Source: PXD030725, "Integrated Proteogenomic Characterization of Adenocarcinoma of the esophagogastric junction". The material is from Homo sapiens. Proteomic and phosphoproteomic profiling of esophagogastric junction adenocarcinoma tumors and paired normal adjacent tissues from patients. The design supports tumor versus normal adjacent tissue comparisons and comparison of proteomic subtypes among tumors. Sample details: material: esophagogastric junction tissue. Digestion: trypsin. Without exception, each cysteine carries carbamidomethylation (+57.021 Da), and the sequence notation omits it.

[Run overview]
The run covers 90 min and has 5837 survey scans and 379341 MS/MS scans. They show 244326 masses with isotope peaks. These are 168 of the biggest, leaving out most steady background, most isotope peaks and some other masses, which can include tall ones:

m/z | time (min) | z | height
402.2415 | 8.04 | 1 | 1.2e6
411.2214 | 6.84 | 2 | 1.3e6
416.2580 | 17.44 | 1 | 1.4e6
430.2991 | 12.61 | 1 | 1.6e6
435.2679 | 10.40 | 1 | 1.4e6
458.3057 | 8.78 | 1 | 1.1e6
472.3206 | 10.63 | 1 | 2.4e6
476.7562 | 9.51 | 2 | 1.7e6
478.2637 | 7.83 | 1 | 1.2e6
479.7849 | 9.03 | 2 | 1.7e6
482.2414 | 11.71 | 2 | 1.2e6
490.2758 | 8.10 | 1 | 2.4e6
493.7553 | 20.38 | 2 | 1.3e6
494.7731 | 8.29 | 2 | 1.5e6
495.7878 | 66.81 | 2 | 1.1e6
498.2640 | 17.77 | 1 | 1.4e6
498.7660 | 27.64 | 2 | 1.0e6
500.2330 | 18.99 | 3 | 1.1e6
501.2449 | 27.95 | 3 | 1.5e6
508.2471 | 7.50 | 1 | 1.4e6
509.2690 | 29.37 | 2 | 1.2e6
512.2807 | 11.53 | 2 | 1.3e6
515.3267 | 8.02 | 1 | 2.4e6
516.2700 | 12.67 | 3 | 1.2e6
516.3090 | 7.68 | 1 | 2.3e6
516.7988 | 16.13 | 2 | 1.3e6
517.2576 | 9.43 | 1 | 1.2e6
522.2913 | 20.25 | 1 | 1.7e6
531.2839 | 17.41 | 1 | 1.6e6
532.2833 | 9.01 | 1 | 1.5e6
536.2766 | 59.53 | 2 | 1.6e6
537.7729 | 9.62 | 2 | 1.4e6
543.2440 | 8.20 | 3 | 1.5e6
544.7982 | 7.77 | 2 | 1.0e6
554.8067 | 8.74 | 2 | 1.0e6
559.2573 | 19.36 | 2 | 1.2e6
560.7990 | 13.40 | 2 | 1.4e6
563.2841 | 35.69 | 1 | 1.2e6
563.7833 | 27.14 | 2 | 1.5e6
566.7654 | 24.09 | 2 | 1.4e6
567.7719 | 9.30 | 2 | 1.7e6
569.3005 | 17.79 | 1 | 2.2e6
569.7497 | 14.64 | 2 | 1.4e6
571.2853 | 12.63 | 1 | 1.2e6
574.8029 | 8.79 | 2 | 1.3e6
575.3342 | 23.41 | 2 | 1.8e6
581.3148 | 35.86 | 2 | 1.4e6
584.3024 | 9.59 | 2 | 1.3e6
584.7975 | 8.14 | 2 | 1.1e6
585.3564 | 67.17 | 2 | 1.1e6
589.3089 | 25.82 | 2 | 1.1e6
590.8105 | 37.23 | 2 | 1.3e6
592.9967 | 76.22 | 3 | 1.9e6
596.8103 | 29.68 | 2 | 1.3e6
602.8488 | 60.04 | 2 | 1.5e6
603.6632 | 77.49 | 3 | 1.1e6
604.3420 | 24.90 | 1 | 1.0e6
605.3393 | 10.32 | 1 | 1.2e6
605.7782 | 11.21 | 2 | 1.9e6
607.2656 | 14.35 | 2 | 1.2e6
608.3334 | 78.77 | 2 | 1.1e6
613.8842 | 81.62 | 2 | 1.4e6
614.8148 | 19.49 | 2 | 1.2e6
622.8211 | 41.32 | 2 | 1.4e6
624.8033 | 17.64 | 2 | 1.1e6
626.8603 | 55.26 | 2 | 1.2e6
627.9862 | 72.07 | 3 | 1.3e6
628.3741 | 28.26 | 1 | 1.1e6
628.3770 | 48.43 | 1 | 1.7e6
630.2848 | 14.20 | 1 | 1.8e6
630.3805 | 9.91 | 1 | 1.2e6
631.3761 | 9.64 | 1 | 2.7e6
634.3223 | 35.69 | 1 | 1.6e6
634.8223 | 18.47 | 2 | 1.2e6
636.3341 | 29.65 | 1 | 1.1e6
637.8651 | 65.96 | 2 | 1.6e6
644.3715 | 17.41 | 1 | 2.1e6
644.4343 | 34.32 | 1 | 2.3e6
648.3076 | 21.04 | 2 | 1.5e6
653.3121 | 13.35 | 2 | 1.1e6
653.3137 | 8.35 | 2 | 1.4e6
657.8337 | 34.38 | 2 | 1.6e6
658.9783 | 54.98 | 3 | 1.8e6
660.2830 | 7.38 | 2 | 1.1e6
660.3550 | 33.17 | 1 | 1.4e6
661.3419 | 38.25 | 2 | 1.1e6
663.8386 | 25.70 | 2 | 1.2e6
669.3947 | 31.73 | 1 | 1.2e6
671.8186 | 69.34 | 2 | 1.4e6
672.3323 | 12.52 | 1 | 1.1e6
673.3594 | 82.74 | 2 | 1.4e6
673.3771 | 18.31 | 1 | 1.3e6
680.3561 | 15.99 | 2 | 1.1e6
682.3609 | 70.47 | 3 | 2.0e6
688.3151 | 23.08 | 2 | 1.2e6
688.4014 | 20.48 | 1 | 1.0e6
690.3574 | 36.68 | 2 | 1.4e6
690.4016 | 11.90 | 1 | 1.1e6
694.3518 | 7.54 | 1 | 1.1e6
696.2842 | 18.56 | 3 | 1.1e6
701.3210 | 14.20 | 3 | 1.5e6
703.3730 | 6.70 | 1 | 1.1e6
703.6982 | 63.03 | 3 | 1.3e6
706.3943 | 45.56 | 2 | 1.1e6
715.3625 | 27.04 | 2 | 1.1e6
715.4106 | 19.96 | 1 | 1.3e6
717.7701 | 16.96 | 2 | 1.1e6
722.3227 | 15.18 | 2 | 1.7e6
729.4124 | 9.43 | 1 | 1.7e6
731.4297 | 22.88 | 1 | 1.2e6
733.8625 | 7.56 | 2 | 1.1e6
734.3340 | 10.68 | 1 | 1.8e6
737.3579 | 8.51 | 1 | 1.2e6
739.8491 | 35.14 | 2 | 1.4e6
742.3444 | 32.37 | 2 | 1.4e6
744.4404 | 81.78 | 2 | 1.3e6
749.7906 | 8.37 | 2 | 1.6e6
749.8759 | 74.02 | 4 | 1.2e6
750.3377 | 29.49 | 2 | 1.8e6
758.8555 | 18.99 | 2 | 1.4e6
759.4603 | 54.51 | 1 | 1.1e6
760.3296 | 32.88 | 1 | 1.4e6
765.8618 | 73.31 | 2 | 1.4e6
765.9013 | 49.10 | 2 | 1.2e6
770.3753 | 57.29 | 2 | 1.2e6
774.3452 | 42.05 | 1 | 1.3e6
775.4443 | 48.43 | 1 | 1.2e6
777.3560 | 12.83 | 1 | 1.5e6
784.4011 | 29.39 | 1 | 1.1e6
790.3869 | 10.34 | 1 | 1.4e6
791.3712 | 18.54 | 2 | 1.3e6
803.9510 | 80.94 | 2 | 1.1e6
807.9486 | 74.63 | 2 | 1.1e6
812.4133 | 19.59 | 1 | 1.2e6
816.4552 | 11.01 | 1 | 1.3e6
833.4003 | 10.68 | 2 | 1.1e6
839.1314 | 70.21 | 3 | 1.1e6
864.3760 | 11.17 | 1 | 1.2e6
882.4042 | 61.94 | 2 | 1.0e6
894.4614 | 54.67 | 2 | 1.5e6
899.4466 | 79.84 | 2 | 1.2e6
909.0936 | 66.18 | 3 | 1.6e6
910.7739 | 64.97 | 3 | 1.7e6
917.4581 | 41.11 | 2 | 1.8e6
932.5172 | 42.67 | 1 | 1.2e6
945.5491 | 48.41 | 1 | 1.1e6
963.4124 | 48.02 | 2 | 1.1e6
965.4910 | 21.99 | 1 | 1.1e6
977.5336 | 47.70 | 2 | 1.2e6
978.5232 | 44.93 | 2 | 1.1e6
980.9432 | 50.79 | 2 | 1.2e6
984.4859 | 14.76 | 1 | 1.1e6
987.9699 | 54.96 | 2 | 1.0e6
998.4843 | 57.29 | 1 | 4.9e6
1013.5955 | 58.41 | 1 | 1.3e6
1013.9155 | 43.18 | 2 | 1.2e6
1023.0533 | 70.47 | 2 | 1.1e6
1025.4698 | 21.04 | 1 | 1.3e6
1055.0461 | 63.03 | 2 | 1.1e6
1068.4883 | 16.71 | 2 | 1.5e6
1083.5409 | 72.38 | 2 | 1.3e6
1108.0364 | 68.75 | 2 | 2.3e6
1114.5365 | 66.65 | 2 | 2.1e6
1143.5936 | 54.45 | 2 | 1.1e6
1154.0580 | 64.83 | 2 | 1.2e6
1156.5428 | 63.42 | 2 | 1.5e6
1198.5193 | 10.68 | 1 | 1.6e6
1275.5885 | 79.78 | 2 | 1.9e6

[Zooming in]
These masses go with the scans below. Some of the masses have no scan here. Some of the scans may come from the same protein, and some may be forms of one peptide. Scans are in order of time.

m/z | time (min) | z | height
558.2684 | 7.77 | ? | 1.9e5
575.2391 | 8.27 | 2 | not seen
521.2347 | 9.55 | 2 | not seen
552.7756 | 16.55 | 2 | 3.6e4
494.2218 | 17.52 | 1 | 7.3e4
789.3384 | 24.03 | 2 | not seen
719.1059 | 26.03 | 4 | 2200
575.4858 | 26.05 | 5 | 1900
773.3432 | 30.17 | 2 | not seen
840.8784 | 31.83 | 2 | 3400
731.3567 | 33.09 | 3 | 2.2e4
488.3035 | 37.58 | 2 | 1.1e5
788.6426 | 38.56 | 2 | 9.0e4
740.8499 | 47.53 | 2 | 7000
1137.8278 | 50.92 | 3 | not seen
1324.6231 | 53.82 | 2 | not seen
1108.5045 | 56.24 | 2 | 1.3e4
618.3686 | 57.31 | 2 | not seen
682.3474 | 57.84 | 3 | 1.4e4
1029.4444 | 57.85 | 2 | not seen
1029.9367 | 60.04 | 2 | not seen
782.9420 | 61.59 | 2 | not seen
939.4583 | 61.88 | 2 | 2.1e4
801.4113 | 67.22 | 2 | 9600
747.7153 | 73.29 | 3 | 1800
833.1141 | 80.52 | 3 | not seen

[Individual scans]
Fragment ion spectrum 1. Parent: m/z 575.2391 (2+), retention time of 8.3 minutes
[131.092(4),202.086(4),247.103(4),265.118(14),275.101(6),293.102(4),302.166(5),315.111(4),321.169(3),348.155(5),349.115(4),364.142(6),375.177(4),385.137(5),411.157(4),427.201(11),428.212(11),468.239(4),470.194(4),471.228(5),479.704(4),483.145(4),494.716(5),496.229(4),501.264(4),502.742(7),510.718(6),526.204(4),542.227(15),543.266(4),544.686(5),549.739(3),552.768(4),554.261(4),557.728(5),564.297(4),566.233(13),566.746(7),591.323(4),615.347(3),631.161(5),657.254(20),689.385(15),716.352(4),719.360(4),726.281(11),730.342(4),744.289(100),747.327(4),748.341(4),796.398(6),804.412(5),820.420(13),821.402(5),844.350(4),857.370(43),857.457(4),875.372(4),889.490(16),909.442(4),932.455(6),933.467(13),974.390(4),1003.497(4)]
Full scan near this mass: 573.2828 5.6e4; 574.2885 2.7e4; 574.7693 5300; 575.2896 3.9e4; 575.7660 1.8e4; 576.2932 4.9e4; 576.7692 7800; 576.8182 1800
Interpreted peaks:
427.201 → y3 +HDR
542.227 → y4 +D
657.254 → y5 +D
744.289 → y6 +S
857.370 → y7 +I
510.718 → y8^2 +Y
726.281 → y6-H2O
275.101 → b2-H2O
265.118 → a2
566.233 → parent-H2O^2
483.145 → internal DDHD
Candidate sequences:
1) EYISDDHDR: confident

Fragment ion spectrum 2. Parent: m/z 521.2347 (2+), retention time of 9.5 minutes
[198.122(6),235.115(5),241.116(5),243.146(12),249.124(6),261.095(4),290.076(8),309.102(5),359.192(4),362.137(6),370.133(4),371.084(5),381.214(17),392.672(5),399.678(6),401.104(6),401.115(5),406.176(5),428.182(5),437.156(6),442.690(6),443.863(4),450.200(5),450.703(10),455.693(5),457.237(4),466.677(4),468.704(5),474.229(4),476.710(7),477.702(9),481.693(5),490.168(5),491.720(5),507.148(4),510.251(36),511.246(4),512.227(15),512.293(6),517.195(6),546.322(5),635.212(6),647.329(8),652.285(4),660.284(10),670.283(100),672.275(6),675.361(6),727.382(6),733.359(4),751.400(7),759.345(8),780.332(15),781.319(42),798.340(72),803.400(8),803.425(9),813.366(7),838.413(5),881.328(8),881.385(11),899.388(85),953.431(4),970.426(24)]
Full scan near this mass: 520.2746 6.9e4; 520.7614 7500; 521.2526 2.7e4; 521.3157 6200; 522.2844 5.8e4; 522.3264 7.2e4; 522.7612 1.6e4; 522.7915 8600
Interpreted peaks:
381.214 → y3 +FSK
510.251 → y4 +E
670.283 → y5 +C
798.340 → y6 +Q
399.678 → y6^2
899.388 → y7 +T
450.200 → y7^2
970.426 → y8 +A
652.285 → y5-H2O
780.332 → y6-H2O
781.319 → y6-NH3
881.385 → y7-H2O
476.710 → y8-H2O^2
512.227 → parent-H2O^2
Candidate sequences:
1) AATQCEFSK: confident

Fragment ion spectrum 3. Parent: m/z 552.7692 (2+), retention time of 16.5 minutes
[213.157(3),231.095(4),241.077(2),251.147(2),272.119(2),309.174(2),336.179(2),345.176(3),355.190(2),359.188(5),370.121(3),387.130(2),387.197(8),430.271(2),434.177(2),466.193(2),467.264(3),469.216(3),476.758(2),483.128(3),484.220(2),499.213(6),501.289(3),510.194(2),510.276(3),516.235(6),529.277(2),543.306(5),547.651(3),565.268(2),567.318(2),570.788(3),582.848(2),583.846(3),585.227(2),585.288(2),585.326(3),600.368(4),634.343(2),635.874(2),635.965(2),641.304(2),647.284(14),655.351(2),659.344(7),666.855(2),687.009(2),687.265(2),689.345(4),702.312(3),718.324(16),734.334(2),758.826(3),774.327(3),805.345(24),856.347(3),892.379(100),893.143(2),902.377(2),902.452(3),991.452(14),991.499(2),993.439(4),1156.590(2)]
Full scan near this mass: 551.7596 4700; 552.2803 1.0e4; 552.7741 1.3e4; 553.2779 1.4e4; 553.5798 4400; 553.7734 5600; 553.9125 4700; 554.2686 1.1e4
Interpreted peaks:
387.197 → y3 +PDR
516.235 → y4 +E
647.284 → y5 +M
718.324 → y6 +A
805.345 → y7 +S
892.379 → y8 +S
991.452 → y9 +V
213.157 → b2 +IV
499.213 → y4-NH3
345.176 → internal VSSA
Candidate sequences:
1) IVSSAMEPDR: confident

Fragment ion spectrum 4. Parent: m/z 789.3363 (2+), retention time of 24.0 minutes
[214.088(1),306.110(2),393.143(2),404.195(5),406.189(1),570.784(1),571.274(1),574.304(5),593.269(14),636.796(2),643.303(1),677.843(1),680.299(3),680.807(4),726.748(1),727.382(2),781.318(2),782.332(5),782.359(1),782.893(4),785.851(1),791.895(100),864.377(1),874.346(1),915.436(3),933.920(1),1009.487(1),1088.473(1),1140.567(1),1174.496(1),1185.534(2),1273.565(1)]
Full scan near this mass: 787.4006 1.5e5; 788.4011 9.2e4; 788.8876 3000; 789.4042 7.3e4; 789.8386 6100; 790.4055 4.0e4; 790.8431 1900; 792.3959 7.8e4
Interpreted peaks:
404.195 → y3 +PCK
574.304 → y5 +GL
1088.473 → y9
1185.534 → y10 +P
593.269 → y10^2
636.796 → y11^2 +S
680.299 → y12^2 +S
306.110 → b2 +W[Dioxidation]S
393.143 → b3 +S
1174.496 → b10
680.807 → y12^2+i
Candidate sequences:
1) W[Dioxidation]SSPPQCEGLPCK: fairly confident

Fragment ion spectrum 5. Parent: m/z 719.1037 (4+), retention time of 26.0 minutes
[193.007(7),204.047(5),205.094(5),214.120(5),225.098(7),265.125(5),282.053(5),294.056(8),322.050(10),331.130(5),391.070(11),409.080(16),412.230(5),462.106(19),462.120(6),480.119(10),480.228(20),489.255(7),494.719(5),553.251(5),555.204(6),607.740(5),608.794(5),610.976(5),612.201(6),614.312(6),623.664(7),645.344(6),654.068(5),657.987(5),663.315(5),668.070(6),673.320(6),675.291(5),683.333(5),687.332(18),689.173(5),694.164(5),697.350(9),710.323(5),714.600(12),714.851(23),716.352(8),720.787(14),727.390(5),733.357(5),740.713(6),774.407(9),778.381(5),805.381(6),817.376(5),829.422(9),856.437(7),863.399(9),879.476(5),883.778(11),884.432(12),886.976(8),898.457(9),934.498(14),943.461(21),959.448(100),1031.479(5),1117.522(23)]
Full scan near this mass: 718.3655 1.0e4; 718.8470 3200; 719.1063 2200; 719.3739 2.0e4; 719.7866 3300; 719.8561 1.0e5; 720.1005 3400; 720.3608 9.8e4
Interpreted peaks:
412.230 → y3 +HQK
614.312 → y5 +MA
727.390 → y6 +I
856.437 → y7 +E
943.461 → y8 +S
829.422 → y14^2
934.498 → y16^2 +PL
740.713 → y19^3 +SQH
883.778 → y23^3
697.350 → y24^4 +H
225.098 → b2 +SH
608.794 → b11^2
673.320 → b18^3
716.352 → b19^3 +E
494.719 → b9-H2O^2
714.600 → parent-H2O^4
714.851 → parent-NH3^4
Candidate sequences:
1) SHSENVSQHPLHVEVLHSEIMAHQK: fairly confident

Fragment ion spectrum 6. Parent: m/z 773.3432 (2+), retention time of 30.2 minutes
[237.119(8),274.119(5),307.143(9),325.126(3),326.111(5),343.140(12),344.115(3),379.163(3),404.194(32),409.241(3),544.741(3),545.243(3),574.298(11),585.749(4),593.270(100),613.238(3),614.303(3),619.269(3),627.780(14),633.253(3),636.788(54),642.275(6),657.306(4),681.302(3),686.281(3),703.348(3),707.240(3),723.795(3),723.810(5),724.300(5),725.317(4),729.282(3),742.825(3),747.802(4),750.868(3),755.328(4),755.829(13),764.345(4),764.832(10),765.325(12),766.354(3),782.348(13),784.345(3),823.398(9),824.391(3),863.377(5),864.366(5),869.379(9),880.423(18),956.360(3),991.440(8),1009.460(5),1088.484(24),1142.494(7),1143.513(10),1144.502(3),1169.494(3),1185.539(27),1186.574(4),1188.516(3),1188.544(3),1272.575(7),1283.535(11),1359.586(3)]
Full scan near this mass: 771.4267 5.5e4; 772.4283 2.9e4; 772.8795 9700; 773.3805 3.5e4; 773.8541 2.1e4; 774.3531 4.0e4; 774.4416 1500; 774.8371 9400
Against scan 4, the neutral mass is about 31.99 Da lighter. Recurring here: that scan's y3, y5, y9, y10, y10^2 and y11^2. Shifted by that mass: scan 4's b2 to 274.119, b10 to 1142.494.
Interpreted peaks:
307.143 → y2 +CK
404.194 → y3 +P
574.298 → y5 +GL
703.348 → y6 +E
863.377 → y7 +C
991.440 → y8 +Q
1088.484 → y9 +P
544.741 → y9^2
1185.539 → y10 +P
593.270 → y10^2
1272.575 → y11 +S
636.788 → y11^2
1359.586 → y12 +S
274.119 → b2 +WS
1142.494 → b10
627.780 → y11-H2O^2
343.140 → b3-H2O
764.345 → parent-H2O^2
764.832 → parent-NH3^2
545.243 → y9^2+i
Candidate sequences:
1) WSSPPQCEGLPCK: confident
Probable co-eluting peptide: TYGGCEGPDAMYVK [z=2] - b4 379.163, y3 409.241, y7 823.398, y8 880.423, y9 1009.460, y10 1169.494, y12 1283.535

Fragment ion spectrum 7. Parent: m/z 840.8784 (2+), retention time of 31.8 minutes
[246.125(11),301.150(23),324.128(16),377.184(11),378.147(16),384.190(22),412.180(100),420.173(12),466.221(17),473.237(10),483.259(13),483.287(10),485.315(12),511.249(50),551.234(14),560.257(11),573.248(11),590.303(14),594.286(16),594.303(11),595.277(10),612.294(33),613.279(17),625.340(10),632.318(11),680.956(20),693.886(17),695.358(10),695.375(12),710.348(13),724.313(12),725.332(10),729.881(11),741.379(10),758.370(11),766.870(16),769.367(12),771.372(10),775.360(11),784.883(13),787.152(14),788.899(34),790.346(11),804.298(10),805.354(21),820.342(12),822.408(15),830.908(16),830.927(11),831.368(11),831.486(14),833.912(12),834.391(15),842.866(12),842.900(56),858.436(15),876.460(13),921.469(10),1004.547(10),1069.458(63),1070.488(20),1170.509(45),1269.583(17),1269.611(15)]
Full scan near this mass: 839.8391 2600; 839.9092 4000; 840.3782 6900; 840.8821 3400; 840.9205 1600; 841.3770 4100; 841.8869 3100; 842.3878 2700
Interpreted peaks:
473.237 → y3 +YYK
805.354 → y6 +CAT
1069.458 → y8 +YT
1170.509 → y9 +T
1269.583 → y10 +V
412.180 → b4
511.249 → b5 +V
612.294 → b6 +T
775.360 → b7 +Y
594.286 → b6-H2O
595.277 → b6-NH3
Candidate sequences:
1) [Delta:H(2)C(2)]-AGEQVTYTCATYYK: doubtful

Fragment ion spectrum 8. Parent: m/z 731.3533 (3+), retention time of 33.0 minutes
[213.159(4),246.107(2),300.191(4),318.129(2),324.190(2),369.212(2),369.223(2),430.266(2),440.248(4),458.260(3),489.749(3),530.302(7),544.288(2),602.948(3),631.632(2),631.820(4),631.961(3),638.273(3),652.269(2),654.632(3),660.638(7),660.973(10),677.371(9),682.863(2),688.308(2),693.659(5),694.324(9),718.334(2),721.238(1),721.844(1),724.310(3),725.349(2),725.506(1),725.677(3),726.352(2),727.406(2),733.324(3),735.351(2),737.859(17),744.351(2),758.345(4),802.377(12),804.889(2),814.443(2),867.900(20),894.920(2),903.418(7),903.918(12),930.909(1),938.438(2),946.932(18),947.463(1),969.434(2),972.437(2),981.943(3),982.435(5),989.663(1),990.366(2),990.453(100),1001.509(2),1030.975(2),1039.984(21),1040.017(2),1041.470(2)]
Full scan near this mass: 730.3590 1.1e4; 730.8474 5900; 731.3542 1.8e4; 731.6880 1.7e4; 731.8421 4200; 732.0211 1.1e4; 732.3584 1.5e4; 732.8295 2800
Interpreted peaks:
530.302 → y5
677.371 → y6 +F
631.820 → y10^2
737.859 → y12^2 +PD
802.377 → y13^2 +E
867.900 → y14^2 +M
903.418 → y15^2 +A
946.932 → y16^2 +S
990.453 → y17^2 +S
660.638 → y17^3
1039.984 → y18^2 +V
693.659 → y18^3
213.159 → b2 +IV
300.191 → b3 +S
458.260 → b5 +SA
718.334 → b7 +ME
758.345 → b13^2
981.943 → y17-NH3^2
1030.975 → y18-H2O^2
369.212 → b4-H2O
440.248 → b5-H2O
430.266 → a5
725.349 → parent-H2O^3
725.677 → parent-NH3^3
246.107 → internal SSA
660.973 → y17^3+i
903.918 → y15^2+i
Candidate sequences:
1) IVSSAMEPDREYHFGQAVR: confident

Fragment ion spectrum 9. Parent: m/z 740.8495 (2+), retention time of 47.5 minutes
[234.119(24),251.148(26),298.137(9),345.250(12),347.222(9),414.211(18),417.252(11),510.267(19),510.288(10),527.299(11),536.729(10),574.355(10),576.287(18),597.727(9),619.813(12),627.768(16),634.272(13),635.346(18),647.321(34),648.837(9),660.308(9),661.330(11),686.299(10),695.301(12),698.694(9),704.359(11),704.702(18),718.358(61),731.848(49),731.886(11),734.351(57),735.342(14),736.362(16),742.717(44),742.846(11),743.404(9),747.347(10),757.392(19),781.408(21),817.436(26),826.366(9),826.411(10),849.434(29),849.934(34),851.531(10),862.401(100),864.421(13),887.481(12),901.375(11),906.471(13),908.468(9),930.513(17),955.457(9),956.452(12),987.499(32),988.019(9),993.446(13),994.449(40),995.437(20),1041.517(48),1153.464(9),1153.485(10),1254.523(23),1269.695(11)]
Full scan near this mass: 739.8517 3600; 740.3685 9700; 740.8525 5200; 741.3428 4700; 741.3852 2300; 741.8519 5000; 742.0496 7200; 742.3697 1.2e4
Interpreted peaks:
417.252 → y3 +EIR
734.351 → y6 +GME
862.401 → y7 +Q
993.446 → y8 +M
1153.485 → y9 +C
1254.523 → y10 +T
627.768 → y10^2
747.347 → b6
660.308 → y5-NH3
731.848 → parent-H2O^2
Candidate sequences:
1) ILTCMQGMEEIR: confident

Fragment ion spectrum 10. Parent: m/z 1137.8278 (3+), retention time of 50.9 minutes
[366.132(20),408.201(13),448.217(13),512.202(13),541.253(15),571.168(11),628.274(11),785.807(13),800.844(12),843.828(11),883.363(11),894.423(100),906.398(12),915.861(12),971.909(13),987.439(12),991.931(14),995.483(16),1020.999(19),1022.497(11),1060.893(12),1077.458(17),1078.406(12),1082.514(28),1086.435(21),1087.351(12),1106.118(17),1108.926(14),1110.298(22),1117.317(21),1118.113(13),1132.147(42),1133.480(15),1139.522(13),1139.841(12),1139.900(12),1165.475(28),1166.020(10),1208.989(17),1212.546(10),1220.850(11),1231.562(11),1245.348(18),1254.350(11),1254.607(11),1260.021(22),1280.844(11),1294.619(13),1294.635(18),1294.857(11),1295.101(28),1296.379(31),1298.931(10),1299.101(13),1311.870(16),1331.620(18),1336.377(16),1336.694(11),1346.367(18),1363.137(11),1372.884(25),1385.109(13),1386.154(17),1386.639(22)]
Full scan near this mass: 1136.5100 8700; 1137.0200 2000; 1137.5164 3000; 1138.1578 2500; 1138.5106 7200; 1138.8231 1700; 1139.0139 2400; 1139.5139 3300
Interpreted peaks:
894.423 → y8
995.483 → y9 +T
1082.514 → y10 +S
800.844 → y14^2
408.201 → b3 +LMY
906.398 → b16^2
971.909 → b17^2 +M
1165.475 → b20^2 +EEE
1208.989 → b21^2 +S
1132.147 → parent-NH3^3
366.132 → internal SDY
Candidate sequences:
1) LMYDNTSEMPGKEDSIMEEESTPAVSDYSR: tentative

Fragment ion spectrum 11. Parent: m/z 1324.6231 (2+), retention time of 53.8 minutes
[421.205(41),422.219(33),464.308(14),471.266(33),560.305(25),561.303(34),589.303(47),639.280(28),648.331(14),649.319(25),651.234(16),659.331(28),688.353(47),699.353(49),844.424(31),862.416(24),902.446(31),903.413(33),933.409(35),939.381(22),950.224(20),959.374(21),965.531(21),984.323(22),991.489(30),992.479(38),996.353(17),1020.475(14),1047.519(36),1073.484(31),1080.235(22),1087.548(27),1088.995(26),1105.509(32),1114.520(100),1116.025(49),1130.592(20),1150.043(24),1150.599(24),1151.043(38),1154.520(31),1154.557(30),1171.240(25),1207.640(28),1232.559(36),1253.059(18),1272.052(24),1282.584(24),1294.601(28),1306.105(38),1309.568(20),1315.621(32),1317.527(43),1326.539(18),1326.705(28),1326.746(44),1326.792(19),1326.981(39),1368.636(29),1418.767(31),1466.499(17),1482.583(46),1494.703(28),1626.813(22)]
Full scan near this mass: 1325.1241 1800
Interpreted peaks:
560.305 → y5
688.353 → y6 +Q
1494.703 → y12
1114.520 → y19^2
1150.043 → y20^2 +A
421.205 → b4
589.303 → b6 +PA
862.416 → b9 +SSV
991.489 → b10 +E
1154.520 → b11 +Y
1282.584 → b12 +Q
1105.509 → y19-H2O^2
844.424 → b9-H2O
561.303 → a6
1315.621 → parent-H2O^2
Candidate sequences:
1) SVYAPASSVEYQCQNLYQLEGNK: fairly confident

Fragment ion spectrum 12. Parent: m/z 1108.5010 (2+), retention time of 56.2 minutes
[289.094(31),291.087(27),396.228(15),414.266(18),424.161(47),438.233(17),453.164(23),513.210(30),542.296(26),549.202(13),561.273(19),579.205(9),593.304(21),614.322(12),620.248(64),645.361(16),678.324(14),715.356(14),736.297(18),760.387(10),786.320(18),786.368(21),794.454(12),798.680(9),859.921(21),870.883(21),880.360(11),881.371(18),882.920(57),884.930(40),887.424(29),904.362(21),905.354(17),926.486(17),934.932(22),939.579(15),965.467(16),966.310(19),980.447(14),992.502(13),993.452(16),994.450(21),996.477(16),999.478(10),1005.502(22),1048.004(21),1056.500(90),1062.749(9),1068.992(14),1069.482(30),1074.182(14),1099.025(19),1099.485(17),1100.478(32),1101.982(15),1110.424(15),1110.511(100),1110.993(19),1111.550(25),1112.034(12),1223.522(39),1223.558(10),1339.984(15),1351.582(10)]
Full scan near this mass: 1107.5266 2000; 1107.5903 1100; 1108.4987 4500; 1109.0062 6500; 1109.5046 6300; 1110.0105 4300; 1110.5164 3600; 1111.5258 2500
Interpreted peaks:
414.266 → y4
1223.558 → y11
882.920 → y16^2
289.094 → b3 +GCA
549.202 → b5 +YP
620.248 → b6 +A
880.360 → b8 +PY
993.452 → b9 +L
1099.485 → parent-H2O^2
Candidate sequences:
1) GCAYPAPYLDEYGETDPGLK: fairly confident

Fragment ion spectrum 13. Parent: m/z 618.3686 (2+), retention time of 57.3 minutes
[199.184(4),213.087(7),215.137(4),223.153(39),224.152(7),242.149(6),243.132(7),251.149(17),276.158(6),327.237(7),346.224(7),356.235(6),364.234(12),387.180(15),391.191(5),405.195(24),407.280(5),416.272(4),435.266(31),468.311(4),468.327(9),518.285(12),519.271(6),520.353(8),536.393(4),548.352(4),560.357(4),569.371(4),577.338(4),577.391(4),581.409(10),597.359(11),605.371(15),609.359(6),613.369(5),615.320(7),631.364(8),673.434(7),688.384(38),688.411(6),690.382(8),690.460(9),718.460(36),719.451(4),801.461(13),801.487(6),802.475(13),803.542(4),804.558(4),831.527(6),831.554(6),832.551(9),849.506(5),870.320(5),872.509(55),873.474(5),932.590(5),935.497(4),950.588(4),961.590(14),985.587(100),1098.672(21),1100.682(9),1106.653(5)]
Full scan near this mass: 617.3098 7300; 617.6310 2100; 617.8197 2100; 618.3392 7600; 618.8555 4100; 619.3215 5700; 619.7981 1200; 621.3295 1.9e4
Interpreted peaks:
276.158 → y2 +EK
405.195 → y3 +E
518.285 → y4 +L
631.364 → y5 +L
688.384 → y6 +G
801.461 → y7 +L
872.509 → y8 +A
985.587 → y9 +L
1098.672 → y10 +I
251.149 → b2 +HI
364.234 → b3 +L
435.266 → b4 +A
548.352 → b5 +L
605.371 → b6 +G
718.460 → b7 +L
831.554 → b8 +L
416.272 → b8^2
387.180 → y3-H2O
346.224 → b3-H2O
223.153 → a2
690.460 → a7
803.542 → a8
609.359 → parent-H2O^2
215.137 → internal LE-CO
242.149 → internal ALG
243.132 → internal LE
Candidate sequences:
1) HILALGLLEEK: confident

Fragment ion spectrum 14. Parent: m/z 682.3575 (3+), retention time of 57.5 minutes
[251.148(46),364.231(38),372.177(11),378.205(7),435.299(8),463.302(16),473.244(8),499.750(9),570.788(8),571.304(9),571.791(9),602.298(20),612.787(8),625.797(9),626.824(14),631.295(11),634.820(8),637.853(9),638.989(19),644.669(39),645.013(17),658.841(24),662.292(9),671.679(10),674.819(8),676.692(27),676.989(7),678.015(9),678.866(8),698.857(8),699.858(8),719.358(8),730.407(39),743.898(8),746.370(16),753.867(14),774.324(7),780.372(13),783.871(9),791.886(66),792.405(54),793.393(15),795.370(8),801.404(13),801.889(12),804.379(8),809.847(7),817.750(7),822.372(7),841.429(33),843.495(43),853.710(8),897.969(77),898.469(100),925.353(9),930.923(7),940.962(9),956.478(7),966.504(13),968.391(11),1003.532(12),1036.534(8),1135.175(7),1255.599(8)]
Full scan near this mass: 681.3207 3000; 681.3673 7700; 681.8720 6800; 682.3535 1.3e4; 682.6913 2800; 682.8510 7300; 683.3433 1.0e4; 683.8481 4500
Interpreted peaks:
730.407 → y6
843.495 → y7 +I
1003.532 → y8 +C
570.788 → y9^2 +H
634.820 → y10^2 +Q
698.857 → y11^2 +Q
791.886 → y12^2 +W
841.429 → y13^2 +V
897.969 → y14^2 +L
966.504 → y15^2 +H
644.669 → y15^3
251.148 → b2 +LH
364.231 → b3 +L
463.302 → b4 +V
676.692 → parent-NH3^3
372.177 → internal IEE
898.469 → y14^2+i
Candidate sequences:
1) LHLVWQQHCIIEEIAR: confident

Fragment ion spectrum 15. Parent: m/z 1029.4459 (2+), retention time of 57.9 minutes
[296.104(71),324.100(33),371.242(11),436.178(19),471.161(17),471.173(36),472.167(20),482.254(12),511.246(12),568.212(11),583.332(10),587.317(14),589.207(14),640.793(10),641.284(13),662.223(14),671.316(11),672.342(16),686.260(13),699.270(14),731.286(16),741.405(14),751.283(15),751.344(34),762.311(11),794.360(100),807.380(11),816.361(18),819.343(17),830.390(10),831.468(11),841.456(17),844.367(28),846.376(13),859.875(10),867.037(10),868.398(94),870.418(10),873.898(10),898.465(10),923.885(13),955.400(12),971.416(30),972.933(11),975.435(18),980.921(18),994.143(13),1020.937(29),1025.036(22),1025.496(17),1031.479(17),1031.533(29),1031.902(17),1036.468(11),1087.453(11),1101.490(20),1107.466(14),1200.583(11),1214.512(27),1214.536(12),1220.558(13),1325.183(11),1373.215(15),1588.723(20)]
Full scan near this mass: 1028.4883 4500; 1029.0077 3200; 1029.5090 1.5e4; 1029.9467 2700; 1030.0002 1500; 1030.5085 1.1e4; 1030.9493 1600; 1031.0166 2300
Interpreted peaks:
751.344 → y6
971.416 → y8 +GY
1214.512 → y10 +EN
794.360 → y13^2 +PYL
324.100 → b2 +CY
471.173 → b3 +F
568.212 → b4 +P
731.286 → b5 +Y
844.367 → b6 +L
1087.453 → b8 +EN
955.400 → b7-H2O
296.104 → a2
1020.937 → parent-NH3^2
Candidate sequences:
1) CYFPYLENGYNQNYGR: fairly confident

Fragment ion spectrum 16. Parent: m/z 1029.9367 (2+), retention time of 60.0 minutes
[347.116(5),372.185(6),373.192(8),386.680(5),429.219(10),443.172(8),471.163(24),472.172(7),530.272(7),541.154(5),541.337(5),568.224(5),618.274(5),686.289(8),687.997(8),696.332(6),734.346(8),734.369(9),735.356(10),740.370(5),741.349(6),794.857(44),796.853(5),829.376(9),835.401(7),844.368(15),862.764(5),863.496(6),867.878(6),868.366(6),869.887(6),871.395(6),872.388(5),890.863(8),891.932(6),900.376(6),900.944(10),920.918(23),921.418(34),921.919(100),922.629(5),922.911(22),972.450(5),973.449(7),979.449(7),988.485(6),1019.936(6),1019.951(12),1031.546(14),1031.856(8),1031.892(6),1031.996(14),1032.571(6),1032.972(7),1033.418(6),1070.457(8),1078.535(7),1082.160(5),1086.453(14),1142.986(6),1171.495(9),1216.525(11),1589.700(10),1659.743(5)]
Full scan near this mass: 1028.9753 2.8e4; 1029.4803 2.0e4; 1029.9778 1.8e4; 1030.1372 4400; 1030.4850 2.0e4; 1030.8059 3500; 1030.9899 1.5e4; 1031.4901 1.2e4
Interpreted peaks:
1086.453 → y9
794.857 → y13^2
471.163 → b3 +CYF
568.224 → b4 +P
844.368 → b6 +YL
443.172 → a3
Candidate sequences:
1) CYFPYLEN[Deamidated]GYNQNYGR: doubtful
2) CYFPYLENGYNQN[Deamidated]YGR: doubtful
3) CYFPYLENGYN[Deamidated]QNYGR: doubtful

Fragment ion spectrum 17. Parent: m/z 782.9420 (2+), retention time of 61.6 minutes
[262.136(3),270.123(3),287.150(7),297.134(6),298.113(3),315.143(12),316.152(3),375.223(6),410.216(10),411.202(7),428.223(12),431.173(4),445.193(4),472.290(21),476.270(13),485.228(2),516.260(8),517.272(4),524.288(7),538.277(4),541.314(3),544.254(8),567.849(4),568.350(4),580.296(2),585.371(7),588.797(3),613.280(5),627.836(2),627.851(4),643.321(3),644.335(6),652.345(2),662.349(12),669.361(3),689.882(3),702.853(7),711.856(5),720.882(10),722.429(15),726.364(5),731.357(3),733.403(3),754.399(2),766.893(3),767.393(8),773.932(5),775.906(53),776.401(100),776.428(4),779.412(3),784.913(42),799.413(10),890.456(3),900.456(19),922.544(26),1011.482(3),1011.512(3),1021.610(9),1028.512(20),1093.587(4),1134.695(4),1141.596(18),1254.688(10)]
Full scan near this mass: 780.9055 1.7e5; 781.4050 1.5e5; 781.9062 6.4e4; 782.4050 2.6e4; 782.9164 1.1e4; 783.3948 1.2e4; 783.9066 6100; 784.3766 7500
Interpreted peaks:
472.290 → y4
585.371 → y5 +L
722.429 → y6 +H
922.544 → y8 +SI
1021.610 → y9 +V
1134.695 → y10 +L
567.849 → y10^2
689.882 → y12^2 +ED
733.403 → y13^2 +S
316.152 → b3 +VSE
431.173 → b4 +D
544.254 → b5 +L
643.321 → b6 +V
1093.587 → b10
568.350 → y5-NH3
773.932 → parent-H2O^2
445.193 → internal SEDL
Candidate sequences:
1) VSEDLVSIHLPLSR: confident

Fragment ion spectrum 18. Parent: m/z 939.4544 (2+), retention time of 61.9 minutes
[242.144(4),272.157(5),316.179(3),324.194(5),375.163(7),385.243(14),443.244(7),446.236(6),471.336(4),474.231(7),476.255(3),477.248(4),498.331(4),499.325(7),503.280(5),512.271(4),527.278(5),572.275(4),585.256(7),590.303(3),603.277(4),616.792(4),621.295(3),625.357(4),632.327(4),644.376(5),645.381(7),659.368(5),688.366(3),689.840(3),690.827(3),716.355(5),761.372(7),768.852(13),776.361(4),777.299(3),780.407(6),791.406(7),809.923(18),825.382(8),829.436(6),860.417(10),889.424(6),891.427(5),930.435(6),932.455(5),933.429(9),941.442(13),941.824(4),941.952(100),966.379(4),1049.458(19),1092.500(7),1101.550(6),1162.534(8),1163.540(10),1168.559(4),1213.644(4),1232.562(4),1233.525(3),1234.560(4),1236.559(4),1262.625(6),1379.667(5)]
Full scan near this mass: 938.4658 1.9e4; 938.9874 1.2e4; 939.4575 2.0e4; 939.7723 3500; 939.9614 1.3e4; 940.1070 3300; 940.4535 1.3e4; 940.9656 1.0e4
Interpreted peaks:
503.280 → y4
632.327 → y5 +E
761.372 → y6 +E
889.424 → y7 +Q
1049.458 → y8 +C
1162.534 → y9 +L
768.852 → y12^2 +TCI
825.382 → y13^2 +L
443.244 → b4
603.277 → b5 +C
716.355 → b6 +I
829.436 → b7 +L
324.194 → b3-H2O
585.256 → b5-H2O
688.366 → a6
930.435 → parent-H2O^2
1163.540 → y9+i
Candidate sequences:
1) EVLTCILCQEEQEVK: confident

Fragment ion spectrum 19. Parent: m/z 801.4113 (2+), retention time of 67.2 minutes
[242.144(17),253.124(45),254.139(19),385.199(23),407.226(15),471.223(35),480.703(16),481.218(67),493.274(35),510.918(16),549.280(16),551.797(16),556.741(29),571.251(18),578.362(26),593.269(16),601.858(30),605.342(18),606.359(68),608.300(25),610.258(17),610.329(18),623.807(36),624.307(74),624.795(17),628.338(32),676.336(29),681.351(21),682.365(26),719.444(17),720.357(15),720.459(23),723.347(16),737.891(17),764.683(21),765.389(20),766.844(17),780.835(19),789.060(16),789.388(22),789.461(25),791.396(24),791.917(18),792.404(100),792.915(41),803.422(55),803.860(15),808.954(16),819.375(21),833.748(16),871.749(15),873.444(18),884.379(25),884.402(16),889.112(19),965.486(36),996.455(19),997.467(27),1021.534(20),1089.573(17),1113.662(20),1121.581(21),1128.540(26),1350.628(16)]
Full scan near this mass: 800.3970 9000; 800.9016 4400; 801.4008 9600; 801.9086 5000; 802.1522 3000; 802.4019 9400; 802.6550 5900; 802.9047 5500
Interpreted peaks:
253.124 → y2 +PH
481.218 → y4 +PM
610.258 → y5 +E
723.347 → y6 +I
996.455 → y8 +LC
623.807 → y10^2 +HL
493.274 → b4
606.359 → b5 +L
719.444 → b6 +L
1121.581 → b9 +CIE
578.362 → a5
792.404 → parent-H2O^2
471.223 → internal IEPM
Candidate sequences:
1) EIIHLLCIEPMPH: confident

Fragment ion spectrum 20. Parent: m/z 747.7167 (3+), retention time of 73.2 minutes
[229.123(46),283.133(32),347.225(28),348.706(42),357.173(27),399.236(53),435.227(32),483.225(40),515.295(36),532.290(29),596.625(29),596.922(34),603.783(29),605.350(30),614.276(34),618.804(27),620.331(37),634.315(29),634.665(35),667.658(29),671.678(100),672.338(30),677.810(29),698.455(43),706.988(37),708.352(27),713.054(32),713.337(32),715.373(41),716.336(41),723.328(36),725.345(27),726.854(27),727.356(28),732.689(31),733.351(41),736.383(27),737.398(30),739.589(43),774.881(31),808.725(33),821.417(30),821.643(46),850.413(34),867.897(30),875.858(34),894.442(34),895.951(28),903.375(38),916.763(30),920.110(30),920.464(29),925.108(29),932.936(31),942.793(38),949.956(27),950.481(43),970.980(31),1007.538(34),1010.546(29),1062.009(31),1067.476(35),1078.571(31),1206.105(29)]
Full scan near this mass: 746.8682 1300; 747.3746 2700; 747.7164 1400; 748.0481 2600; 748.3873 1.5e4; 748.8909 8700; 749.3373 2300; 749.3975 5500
Interpreted peaks:
698.455 → y6
708.352 → y12^2
850.413 → y14^2 +HF
950.481 → y16^2 +LS
618.804 → b11^2
Candidate sequences:
1) VELLSHFGSEHFCPLSLIR: fairly confident

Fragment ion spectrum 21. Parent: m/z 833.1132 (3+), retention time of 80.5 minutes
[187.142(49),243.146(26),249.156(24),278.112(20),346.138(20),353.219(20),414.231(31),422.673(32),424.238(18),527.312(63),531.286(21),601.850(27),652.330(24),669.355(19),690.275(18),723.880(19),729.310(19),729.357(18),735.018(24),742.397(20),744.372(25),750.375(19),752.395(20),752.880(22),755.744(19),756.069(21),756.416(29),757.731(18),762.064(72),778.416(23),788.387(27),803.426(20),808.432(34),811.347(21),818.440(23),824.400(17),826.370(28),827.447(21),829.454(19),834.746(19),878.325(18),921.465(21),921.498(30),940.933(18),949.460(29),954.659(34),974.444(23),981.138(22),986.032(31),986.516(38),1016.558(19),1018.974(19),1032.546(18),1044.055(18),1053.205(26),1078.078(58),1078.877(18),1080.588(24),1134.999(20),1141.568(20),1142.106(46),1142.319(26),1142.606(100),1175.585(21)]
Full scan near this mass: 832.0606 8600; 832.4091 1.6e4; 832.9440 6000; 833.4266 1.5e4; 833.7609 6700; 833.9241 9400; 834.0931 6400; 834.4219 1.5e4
Interpreted peaks: no assignments
Candidate sequences: not identified

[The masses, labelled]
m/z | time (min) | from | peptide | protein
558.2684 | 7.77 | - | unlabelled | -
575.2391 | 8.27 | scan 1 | EYISDDHDR | UBR1
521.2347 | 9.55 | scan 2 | AATQCEFSK | DCUN1D1
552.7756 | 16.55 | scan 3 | IVSSAMEPDR | CFH
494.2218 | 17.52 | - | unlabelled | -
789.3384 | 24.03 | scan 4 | W[Dioxidation]SSPPQCEGLPCK | CFH
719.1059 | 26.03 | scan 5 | SHSENVSQHPLHVEVLHSEIMAHQK | UBR1
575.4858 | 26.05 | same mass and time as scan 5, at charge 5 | SHSENVSQHPLHVEVLHSEIMAHQK | UBR1
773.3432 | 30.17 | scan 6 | WSSPPQCEGLPCK | CFH
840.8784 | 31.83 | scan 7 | [Delta:H(2)C(2)]-AGEQVTYTCATYYK (only a guess) | CFH, if the peptide is right
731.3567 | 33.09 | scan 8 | IVSSAMEPDREYHFGQAVR | CFH
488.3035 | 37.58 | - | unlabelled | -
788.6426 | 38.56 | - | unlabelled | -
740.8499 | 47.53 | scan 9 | ILTCMQGMEEIR | UBR1
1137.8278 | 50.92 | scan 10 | LMYDNTSEMPGKEDSIMEEESTPAVSDYSR (uncertain) | UBR1, if the peptide is right
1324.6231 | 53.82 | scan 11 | SVYAPASSVEYQCQNLYQLEGNK | CFH (or a close relative)
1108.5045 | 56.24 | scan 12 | GCAYPAPYLDEYGETDPGLK | UBR1
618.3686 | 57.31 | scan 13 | HILALGLLEEK | UBR1
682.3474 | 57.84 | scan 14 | LHLVWQQHCIIEEIAR | UBR1
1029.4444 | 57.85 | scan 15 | CYFPYLENGYNQNYGR | CFH (or a close relative)
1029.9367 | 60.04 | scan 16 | CYFPYLEN[Deamidated]GYNQNYGR (only a guess) | CFH (or a close relative), if the peptide is right
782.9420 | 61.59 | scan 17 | VSEDLVSIHLPLSR | UBR1
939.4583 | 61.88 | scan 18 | EVLTCILCQEEQEVK | UBR1
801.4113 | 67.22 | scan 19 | EIIHLLCIEPMPH | UBR1
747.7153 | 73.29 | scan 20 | VELLSHFGSEHFCPLSLIR | SUCO
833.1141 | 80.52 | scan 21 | unlabelled | -

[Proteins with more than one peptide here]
- Scans 1, 5, 9, 12, 13, 14, 17, 18 and 19: 9 peptides of E3 ubiquitin-protein ligase UBR1 (UBR1, Q8IWV7). These scans cover residues 288-312, 402-410, 508-519, 600-613, 771-783, 916-926, 1094-1108, 1684-1703 and 1718-1733 of its 1749 residues. Scan 10 may belong here too.
- Scans 3, 4, 6, 8, 11 and 15: 5 peptides of Complement factor H (CFH, P08603). These scans cover residues 157-175, 389-404, 920-932 and 1126-1148 of its 1231 residues. 2 of the peptides could also come from a close relative. Scans 7 and 16 may belong here too.